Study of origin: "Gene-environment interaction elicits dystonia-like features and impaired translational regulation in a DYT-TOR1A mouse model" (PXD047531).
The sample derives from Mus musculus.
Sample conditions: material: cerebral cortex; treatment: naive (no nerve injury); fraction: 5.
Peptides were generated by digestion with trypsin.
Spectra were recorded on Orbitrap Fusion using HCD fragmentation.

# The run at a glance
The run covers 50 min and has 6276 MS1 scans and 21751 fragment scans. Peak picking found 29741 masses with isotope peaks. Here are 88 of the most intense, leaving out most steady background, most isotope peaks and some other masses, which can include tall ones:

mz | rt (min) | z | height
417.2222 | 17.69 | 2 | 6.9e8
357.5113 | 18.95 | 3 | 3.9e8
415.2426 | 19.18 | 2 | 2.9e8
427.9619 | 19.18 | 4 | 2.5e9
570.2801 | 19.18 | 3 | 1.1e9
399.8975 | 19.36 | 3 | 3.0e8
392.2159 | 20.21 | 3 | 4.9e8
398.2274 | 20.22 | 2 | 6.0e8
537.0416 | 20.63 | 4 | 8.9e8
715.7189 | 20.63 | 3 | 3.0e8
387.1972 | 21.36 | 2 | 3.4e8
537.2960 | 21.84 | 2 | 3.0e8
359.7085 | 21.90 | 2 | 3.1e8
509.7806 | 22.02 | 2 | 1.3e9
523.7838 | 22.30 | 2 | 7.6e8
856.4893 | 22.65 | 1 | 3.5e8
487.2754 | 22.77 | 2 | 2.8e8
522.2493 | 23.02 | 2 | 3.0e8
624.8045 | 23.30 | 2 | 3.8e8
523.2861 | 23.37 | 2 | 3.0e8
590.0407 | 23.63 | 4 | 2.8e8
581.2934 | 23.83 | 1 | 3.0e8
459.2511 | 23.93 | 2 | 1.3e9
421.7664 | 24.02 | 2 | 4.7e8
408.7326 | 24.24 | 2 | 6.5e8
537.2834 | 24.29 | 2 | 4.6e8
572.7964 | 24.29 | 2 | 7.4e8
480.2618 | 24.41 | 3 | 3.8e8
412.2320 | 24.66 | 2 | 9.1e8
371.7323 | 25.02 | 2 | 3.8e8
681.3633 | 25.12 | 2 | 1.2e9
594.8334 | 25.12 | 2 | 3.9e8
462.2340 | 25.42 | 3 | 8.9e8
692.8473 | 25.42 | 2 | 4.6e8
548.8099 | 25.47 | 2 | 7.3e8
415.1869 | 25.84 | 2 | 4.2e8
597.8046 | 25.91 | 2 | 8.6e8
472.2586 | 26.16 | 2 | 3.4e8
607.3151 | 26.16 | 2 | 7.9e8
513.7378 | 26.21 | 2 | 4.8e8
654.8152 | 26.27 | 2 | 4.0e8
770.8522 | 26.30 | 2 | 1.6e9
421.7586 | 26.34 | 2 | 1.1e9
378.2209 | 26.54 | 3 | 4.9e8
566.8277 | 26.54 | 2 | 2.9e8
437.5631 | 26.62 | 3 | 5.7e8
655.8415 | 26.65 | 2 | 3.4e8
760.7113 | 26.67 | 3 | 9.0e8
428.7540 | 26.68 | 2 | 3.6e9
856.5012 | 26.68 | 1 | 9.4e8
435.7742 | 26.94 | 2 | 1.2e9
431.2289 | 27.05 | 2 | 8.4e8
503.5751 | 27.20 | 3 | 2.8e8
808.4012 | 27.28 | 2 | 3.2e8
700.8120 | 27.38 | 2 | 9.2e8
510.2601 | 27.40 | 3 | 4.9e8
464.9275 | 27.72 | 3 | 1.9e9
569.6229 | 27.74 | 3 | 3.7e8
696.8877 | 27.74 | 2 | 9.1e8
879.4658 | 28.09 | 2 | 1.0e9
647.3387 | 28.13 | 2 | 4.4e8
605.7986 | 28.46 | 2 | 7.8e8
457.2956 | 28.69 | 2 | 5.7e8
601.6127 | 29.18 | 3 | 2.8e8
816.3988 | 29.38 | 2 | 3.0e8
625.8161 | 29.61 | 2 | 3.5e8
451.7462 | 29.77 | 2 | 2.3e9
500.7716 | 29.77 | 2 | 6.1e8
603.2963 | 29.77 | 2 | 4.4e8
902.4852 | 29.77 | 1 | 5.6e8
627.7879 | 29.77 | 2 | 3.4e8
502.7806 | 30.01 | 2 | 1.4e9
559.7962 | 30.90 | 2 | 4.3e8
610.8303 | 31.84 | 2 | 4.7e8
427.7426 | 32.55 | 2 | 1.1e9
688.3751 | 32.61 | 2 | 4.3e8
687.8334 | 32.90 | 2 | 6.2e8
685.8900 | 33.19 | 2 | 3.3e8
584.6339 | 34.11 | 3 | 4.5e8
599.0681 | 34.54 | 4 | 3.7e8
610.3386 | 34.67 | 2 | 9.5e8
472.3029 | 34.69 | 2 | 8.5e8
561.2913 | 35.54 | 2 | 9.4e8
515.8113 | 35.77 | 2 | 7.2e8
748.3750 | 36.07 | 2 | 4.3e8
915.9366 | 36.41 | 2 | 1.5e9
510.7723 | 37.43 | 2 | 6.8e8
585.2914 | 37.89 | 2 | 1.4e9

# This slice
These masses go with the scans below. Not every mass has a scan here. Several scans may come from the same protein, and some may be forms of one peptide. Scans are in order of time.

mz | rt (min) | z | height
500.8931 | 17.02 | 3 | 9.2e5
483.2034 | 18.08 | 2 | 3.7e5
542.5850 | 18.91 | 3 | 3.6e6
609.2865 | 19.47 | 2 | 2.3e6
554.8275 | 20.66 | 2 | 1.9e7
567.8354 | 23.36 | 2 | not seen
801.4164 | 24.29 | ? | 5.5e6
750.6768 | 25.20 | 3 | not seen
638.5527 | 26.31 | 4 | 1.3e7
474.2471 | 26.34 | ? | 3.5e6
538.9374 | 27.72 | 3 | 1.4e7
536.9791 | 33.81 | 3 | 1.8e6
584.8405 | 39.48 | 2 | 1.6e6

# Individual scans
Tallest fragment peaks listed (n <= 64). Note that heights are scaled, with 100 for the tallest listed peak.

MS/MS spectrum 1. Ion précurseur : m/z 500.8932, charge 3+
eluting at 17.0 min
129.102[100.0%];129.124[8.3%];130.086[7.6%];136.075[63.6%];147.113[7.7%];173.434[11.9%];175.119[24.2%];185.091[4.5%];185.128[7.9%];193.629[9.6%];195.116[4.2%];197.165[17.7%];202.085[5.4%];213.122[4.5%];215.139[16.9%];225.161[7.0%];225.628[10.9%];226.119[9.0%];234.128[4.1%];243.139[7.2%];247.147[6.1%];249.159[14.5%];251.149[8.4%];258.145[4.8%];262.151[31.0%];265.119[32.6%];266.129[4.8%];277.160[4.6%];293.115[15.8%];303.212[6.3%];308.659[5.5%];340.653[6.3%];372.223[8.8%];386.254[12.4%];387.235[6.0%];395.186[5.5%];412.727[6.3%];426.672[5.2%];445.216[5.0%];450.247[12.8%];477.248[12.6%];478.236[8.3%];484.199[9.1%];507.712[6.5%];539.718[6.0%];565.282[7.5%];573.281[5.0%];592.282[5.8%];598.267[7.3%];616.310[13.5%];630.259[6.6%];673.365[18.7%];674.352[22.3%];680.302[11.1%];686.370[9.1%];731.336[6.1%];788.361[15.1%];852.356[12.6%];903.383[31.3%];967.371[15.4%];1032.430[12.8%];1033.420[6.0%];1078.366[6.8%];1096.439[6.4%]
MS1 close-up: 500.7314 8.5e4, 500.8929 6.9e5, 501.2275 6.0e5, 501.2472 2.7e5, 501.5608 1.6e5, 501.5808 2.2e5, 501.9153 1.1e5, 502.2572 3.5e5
Labelled peaks: {"y1": 175.12, "y2": 303.21, "y3": 450.25, "y3^2": 225.63, "y4": 565.28, "y5": 680.30, "y5^2": 340.65, "y7": 852.36, "y7^2": 426.67, "y8": 967.37, "y8^2": 484.20, "y9": 1096.44, "y3-CH4SO": 386.25, "y3-CH4SO^2": 193.63, "y6-CH4SO": 731.34, "y8-CH4SO": 903.38, "y9-H2O^2": 539.72, "b2-NH3": 225.16, "b3-H2O": 387.24, "b9-H2O": 1033.42, "Imm-Y": 136.08}
Candidate: KIYEDGDDDM[+15.9949]KR
Conf.: near certain

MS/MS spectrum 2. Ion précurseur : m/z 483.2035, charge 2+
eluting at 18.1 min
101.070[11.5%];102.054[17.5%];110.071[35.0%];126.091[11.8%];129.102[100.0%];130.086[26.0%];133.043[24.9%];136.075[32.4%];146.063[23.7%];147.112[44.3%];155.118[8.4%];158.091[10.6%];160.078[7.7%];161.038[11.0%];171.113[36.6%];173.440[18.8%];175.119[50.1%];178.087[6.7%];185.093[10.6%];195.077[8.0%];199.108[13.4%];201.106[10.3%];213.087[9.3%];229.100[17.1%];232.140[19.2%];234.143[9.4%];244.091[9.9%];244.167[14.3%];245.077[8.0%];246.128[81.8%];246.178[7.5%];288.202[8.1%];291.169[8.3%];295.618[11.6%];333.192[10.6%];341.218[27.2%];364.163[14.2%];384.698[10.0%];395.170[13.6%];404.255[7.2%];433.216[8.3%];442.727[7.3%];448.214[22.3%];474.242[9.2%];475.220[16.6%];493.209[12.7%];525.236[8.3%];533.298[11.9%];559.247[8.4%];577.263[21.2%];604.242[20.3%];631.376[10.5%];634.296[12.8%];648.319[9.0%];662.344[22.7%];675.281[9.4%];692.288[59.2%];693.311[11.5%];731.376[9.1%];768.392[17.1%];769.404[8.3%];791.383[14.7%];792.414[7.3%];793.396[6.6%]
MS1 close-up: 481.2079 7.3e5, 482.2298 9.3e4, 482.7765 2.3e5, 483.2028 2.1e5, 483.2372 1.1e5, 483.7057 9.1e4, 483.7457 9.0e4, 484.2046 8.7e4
Labelled peaks: {"y1": 175.12, "y2": 232.14, "y4": 448.21, "y5": 577.26, "y6": 692.29, "y1-NH3": 158.09, "y5-H2O": 559.25, "a1": 133.04, "a2": 246.13, "Imm-E": 102.05}
Candidate: C[+57.0215]IDESEGR
Conf.: near certain

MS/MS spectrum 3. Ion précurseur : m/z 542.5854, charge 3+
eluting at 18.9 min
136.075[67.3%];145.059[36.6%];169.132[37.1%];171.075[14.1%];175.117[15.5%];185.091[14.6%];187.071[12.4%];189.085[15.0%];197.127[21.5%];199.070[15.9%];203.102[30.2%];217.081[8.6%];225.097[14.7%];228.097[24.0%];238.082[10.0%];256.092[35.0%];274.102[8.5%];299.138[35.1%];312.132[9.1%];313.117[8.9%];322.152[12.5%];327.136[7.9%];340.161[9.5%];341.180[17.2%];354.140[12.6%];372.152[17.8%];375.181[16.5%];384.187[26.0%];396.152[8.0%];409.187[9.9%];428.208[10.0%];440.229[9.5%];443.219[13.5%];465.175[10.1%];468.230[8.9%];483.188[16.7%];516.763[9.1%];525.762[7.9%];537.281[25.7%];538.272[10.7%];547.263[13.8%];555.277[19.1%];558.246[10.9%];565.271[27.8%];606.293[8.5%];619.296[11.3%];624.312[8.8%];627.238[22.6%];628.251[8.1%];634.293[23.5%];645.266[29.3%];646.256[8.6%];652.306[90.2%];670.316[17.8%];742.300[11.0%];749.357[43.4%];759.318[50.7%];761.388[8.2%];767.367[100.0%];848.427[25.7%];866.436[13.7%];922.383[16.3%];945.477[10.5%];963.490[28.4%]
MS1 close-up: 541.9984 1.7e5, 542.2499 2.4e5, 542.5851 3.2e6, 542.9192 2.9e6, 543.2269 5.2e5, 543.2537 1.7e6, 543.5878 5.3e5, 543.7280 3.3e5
Labelled peaks: {"y2": 203.10, "y3": 340.16, "y6": 670.32, "y7": 767.37, "y7^2": 384.19, "y8": 866.44, "y9": 963.49, "y10^2": 525.76, "b2": 145.06, "b3": 274.10, "y2-H2O": 185.09, "y3-H2O": 322.15, "y4-H2O": 409.19, "y5-H2O": 537.28, "y6-H2O": 652.31, "y7-H2O": 749.36, "y7-H2O^2": 375.18, "y8-H2O": 848.43, "y9-H2O": 945.48, "y10-H2O^2": 516.76, "b3-H2O": 256.09, "b4-H2O": 313.12, "b9-H2O": 742.30, "int(PV-CO)": 169.13, "int(EG)": 187.07, "int(PV)": 197.13, "int(SE-H2O)": 199.07, "int(SE)": 217.08, "int(SH)": 225.10, "int(SHS)": 312.13, "int(PDK)": 341.18, "int(PDKSH)": 565.27}
Candidate: GSEGSGTSPVPDKSHSP
Conf.: near certain

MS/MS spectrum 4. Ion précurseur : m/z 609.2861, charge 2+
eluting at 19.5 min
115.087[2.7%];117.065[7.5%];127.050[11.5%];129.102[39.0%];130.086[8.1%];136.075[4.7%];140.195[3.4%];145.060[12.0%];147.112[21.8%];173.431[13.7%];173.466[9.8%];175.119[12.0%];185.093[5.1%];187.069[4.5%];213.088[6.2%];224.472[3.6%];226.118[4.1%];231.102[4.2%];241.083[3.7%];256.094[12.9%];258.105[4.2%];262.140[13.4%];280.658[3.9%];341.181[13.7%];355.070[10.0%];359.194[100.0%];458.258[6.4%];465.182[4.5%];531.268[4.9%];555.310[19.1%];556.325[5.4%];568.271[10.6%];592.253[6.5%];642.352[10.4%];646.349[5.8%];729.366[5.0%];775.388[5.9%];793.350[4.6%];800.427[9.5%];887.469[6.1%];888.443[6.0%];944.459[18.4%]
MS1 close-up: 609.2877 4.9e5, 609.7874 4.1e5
Against scan 3, the neutral mass is about 408.18 Da lighter. Recurring here: that scan's b2. Moved by the same mass: scan 3's y6 to 262.14 (y2 here), y7 to 359.19 (y3 here), y8 to 458.26 (y4 here), y9 to 555.31 (y5 here).
Labelled peaks: {"y1": 147.11, "y2": 262.14, "y3": 359.19, "y4": 458.26, "y5": 555.31, "y6": 642.35, "y8": 800.43, "y10": 944.46, "b2": 145.06, "y1-H2O": 129.10, "y1-NH3": 130.09, "y3-H2O": 341.18, "b2-H2O": 127.05, "b3-H2O": 256.09, "a2": 117.07, "int(SP)": 185.09, "int(EG)": 187.07, "int(PD)": 213.09}
Candidate: GSEGSGTSPVPDK
Conf.: near certain

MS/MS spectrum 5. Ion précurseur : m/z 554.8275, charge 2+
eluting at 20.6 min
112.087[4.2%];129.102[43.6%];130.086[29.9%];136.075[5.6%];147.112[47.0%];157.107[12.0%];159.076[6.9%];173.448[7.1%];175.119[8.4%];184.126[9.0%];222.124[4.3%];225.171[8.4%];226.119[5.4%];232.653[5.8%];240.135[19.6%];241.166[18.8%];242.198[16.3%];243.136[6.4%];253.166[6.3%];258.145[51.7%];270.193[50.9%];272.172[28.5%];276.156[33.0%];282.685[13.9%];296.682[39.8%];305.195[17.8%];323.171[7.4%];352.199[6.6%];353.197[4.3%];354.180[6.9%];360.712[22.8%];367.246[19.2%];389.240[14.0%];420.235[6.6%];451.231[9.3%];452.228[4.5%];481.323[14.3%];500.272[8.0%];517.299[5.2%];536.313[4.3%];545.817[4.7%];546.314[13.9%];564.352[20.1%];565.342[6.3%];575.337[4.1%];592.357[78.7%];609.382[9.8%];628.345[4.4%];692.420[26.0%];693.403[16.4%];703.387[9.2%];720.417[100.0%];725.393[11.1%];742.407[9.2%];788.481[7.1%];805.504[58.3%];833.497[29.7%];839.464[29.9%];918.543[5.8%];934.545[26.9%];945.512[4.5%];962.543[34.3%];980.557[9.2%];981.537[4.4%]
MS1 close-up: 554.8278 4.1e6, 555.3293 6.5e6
Labelled peaks: {"y1": 147.11, "y2": 276.16, "y3": 389.24, "y4": 517.30, "y6": 742.41, "y7": 839.46, "y7^2": 420.24, "b2": 270.19, "b3": 367.25, "b4^2": 232.65, "b5": 592.36, "b5^2": 296.68, "b6": 720.42, "b6^2": 360.71, "b7": 833.50, "b8": 962.54, "y1-H2O": 129.10, "y1-NH3": 130.09, "y2-H2O": 258.15, "y4-NH3": 500.27, "y8-H2O": 934.55, "b2-NH3": 253.17, "b5-NH3": 575.34, "b6-NH3": 703.39, "b6-NH3^2": 352.20, "b8-NH3": 945.51, "a2": 242.20, "a6": 692.42, "a7": 805.50, "precursor-H2O^2": 545.82, "precursor-NH3^2": 546.31, "int(PQ)": 226.12, "int(IE)": 243.14, "int(PPQ)": 323.17, "int(PQQ)": 354.18, "int(PPQQ)": 451.23, "Imm-R-NH3": 112.09}
Candidate: RLPPQQIEK
Conf.: near certain

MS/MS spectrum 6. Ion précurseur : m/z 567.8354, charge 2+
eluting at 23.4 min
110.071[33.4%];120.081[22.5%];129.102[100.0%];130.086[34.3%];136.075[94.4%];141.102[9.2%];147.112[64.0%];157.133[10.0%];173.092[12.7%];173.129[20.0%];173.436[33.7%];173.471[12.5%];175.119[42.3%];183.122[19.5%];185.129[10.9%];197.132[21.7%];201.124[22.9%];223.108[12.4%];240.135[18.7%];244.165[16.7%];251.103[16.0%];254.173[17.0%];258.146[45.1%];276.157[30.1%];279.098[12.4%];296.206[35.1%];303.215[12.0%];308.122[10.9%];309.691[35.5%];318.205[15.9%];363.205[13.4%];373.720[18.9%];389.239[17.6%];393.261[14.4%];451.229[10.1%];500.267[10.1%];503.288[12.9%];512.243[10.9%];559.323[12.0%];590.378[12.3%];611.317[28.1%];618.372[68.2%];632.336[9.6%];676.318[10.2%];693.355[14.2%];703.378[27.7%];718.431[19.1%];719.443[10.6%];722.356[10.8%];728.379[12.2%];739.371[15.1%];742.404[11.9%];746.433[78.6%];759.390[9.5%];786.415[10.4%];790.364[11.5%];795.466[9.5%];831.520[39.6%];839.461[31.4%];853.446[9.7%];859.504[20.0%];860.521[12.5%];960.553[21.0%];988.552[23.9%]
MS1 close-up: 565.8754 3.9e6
Against scan 5, this peptide measures about 26.02 Da heavier. Shared peaks include scan 5's y1, y2, y3, y6 and y7. Moved by the same mass, divided by the ion's charge: scan 5's b2 to 296.21, b3 to 393.26, b5 to 618.37, b5^2 to 309.69, b6 to 746.43.
Labelled peaks: {"y1": 147.11, "y2": 276.16, "y3": 389.24, "y6": 742.40, "y7": 839.46, "b1": 183.12, "b2": 296.21, "b3": 393.26, "b5": 618.37, "b5^2": 309.69, "b6": 746.43, "b6^2": 373.72, "b7": 859.50, "b8": 988.55, "y1-H2O": 129.10, "y1-NH3": 130.09, "y2-H2O": 258.15, "y4-NH3": 500.27, "a5": 590.38, "a6": 718.43, "a7": 831.52, "precursor-NH3^2": 559.32, "int(PPQQ)": 451.23, "int(PPQQIE)": 693.36}
Candidate: [+26.0157]-RLPPQQIEK
Conf.: very likely

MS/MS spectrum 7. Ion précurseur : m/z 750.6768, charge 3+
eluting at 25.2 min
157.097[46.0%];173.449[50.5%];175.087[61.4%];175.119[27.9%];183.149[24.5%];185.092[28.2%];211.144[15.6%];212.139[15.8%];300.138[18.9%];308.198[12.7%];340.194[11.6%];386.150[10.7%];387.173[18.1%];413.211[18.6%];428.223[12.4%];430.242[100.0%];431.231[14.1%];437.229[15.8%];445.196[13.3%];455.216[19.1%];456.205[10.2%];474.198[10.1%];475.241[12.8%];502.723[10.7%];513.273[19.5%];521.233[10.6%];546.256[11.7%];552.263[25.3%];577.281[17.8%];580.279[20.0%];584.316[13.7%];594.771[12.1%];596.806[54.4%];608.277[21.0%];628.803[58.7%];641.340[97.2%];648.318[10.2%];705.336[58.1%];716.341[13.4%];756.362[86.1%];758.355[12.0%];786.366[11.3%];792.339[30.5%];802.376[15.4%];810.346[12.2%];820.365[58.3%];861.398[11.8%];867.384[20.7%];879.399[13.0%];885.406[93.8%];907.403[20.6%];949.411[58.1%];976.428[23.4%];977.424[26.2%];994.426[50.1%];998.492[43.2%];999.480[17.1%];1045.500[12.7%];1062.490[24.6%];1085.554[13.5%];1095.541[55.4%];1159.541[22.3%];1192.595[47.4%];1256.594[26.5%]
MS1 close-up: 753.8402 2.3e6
Labelled peaks: {"y1": 175.12, "y4": 430.24, "y5": 577.28, "y6": 648.32, "y7": 705.34, "y8": 820.37, "y9": 949.41, "y10": 1062.49, "y11": 1159.54, "y11^2": 580.28, "y12": 1256.59, "y12^2": 628.80, "b2": 185.09, "b3": 387.17, "b4": 474.20, "b6": 716.34, "b7": 879.40, "b8": 994.43, "b10^2": 594.77, "y4-NH3": 413.21, "y6-CH4SO": 584.32, "y7-CH4SO": 641.34, "y8-CH4SO": 756.36, "y9-CH4SO": 885.41, "y10-CH4SO": 998.49, "y11-CH4SO": 1095.54, "y12-CH4SO": 1192.60, "y12-CH4SO^2": 596.81, "b7-H2O": 861.40, "b8-H2O": 976.43, "a2": 157.10, "int(PPL)": 308.20, "int(PLED)": 455.22, "int(NKYD)": 521.23, "b8-H2O 13C": 977.42}
Candidate: SPW[+15.9949]SNKYDPPLEDGAM[+15.9949]PSAR
Conf.: likely

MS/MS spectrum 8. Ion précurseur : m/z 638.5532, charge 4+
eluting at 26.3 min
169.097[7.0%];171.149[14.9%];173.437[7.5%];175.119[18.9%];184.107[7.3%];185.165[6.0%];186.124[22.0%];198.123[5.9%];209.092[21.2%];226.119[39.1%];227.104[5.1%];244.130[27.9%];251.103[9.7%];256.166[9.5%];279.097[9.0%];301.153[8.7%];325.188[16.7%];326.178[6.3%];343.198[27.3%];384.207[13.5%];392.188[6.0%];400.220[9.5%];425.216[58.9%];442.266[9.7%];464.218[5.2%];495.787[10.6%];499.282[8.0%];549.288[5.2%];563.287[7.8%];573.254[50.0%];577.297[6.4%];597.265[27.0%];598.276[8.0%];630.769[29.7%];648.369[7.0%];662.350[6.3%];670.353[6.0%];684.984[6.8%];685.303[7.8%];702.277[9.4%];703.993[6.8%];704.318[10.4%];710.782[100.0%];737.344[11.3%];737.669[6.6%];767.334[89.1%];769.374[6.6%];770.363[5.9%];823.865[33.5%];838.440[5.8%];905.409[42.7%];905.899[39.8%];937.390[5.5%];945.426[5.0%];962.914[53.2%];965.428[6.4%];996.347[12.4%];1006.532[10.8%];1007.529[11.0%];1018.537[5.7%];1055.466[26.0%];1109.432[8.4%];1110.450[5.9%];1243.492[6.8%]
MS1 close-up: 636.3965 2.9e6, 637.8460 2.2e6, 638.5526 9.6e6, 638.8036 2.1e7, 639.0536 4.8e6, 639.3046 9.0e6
Labelled peaks: {"y1": 175.12, "y3": 425.22, "y5": 597.27, "y9^2": 573.25, "y10^2": 630.77, "y11^2": 710.78, "y12^2": 767.33, "y13^2": 823.87, "y14^2": 905.41, "y15^2": 962.91, "y16^3": 684.98, "y17^2": 1055.47, "y17^3": 703.99, "b2": 244.13, "b3": 343.20, "b4": 442.27, "b5": 499.28, "b9": 1018.54, "y10-NH3": 1243.49, "y11-NH3^2": 702.28, "b2-H2O": 226.12, "b2-NH3": 227.10, "b3-H2O": 325.19, "int(GK)": 186.12, "int(SY)": 251.10, "int(VVG)": 256.17, "int(DY)": 279.10, "int(GKD)": 301.15, "int(VGKD)": 400.22, "int(GKDY)": 464.22}
Candidate: DKVVGKDYLLC[+57.0215]DYNRDGDSYR
Conf.: near certain

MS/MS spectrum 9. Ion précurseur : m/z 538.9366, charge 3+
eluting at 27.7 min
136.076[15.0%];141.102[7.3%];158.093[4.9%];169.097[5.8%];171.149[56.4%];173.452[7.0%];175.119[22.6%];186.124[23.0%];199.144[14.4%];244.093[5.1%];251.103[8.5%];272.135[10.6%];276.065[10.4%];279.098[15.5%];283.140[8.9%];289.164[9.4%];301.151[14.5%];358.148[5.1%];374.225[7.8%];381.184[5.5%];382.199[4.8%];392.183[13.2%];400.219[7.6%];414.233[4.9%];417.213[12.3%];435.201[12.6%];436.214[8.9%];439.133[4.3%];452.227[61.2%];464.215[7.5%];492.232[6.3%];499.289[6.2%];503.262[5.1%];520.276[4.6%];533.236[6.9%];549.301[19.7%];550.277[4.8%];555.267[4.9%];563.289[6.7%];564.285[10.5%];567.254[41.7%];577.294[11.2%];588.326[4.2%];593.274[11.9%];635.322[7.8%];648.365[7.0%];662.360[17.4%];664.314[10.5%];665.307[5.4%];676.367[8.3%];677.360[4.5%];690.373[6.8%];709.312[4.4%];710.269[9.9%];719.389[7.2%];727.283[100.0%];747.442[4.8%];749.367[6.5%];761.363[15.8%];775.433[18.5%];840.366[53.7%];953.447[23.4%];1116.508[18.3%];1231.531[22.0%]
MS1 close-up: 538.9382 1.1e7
Labelled peaks: {"y1": 175.12, "y2": 289.16, "y3": 452.23, "y4": 567.25, "y5": 727.28, "y6": 840.37, "y7": 953.45, "y8": 1116.51, "y9": 1231.53, "b2": 199.14, "b5": 499.29, "b6": 662.36, "b7": 775.43, "y1-NH3": 158.09, "y2-NH3": 272.14, "y3-NH3": 435.20, "y5-NH3": 710.27, "y12-H2O^2": 749.37, "a2": 171.15, "a7": 747.44, "int(GK)": 186.12, "int(DY-CO)": 251.10, "int(C[+57.0215]D)": 276.07, "int(DY)": 279.10, "int(GKD)": 301.15, "int(DYL)": 392.18, "int(VGKD)": 400.22, "int(GKDY)": 464.22, "int(KDYL)": 520.28, "Imm-Y": 136.08}
Candidate: VVGKDYLLC[+57.0215]DYNR
Conf.: near certain

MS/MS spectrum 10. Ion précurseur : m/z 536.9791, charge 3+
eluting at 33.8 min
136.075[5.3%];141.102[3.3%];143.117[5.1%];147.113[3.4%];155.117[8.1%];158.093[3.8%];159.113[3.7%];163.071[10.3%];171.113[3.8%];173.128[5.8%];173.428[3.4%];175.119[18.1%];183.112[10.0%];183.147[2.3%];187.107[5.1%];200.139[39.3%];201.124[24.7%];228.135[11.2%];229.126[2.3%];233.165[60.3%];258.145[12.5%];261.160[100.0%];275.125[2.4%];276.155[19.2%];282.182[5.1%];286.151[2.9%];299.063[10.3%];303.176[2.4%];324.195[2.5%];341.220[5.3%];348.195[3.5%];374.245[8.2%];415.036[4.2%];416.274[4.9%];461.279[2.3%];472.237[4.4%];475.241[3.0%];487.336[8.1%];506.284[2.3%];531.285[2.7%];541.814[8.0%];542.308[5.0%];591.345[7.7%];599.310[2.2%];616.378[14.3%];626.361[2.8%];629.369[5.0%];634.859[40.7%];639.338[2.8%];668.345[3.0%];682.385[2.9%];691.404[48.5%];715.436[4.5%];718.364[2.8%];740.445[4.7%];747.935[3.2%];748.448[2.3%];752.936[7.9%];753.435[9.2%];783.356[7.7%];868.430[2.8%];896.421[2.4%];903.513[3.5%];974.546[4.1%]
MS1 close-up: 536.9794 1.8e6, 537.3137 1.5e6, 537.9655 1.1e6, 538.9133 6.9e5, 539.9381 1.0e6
Labelled peaks: no ion series assigned
Candidate: none found

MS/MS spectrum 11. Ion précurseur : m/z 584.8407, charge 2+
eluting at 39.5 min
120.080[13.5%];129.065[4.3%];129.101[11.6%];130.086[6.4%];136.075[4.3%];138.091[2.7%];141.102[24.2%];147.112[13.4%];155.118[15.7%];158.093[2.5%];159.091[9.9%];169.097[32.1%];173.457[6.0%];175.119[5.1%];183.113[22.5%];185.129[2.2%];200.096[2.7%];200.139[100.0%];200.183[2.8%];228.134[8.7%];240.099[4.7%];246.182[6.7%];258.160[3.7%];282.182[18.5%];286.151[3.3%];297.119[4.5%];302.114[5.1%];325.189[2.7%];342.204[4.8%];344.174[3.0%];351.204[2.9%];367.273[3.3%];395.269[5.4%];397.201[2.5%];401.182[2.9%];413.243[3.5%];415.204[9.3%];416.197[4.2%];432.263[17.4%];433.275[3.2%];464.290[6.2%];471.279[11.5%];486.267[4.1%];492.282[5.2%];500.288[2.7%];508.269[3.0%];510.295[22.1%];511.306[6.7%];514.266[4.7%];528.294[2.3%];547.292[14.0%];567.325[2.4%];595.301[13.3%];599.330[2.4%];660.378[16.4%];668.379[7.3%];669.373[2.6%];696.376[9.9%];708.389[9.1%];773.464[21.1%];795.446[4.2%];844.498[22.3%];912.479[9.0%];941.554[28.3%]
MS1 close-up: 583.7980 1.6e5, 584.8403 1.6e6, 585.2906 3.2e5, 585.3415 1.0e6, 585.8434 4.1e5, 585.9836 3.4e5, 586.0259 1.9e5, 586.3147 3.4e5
Labelled peaks: {"y1": 147.11, "y2": 246.18, "y3": 432.26, "y4": 547.29, "y5": 660.38, "y6": 773.46, "y7": 844.50, "y8": 941.55, "y8^2": 471.28, "b2": 228.13, "b3": 325.19, "y1-H2O": 129.10, "y1-NH3": 130.09, "b5-NH3": 492.28, "a2": 200.14, "int(PA-CO)": 141.10, "int(PA)": 169.10, "int(AI)": 185.13, "int(LPA)": 282.18, "int(DW)": 302.11, "int(ILD)": 342.20, "int(LPAI)": 395.27, "int(DWV)": 401.18, "int(AILD)": 413.24, "int(LDW)": 415.20, "int(PAILD)": 510.30, "int(LDWV)": 514.27, "int(PAILDW)": 696.38, "Imm-W": 159.09}
Candidate: NLPAILDWVK
Conf.: near certain

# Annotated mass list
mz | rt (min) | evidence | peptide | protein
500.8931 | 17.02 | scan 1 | KIYEDGDDDM[+15.9949]KR | Cacybp
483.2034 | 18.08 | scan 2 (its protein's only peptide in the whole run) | C[+57.0215]IDESEGR | Dnajc27 (rests on one peptide)
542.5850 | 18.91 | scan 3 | GSEGSGTSPVPDKSHSP | Mrps2
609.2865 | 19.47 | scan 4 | GSEGSGTSPVPDK | Mrps2
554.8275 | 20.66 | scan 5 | RLPPQQIEK | Capzb
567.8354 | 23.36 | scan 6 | [+26.0157]-RLPPQQIEK | Capzb
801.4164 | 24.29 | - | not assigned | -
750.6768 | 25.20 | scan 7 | SPW[+15.9949]SNKYDPPLEDGAM[+15.9949]PSAR (uncertain) | Capzb, if the peptide is right
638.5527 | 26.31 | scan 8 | DKVVGKDYLLC[+57.0215]DYNRDGDSYR | Capzb
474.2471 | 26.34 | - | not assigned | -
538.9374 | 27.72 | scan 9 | VVGKDYLLC[+57.0215]DYNR | Capzb
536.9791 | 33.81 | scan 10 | not assigned | -
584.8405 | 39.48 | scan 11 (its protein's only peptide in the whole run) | NLPAILDWVK | Plcxd2 (rests on one peptide)

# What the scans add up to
- Scans 3 and 4: 2 peptides of Small ribosomal subunit protein uS2m (Mrps2, Q924T2). These scans cover residues 275-291 of its 291 residues.
- Scans 5, 6, 8 and 9: 3 peptides of F-actin-capping protein subunit beta (Capzb, P47757). These scans cover residues 15-23 and 52-72 of its 277 residues. Scan 7 may belong here too.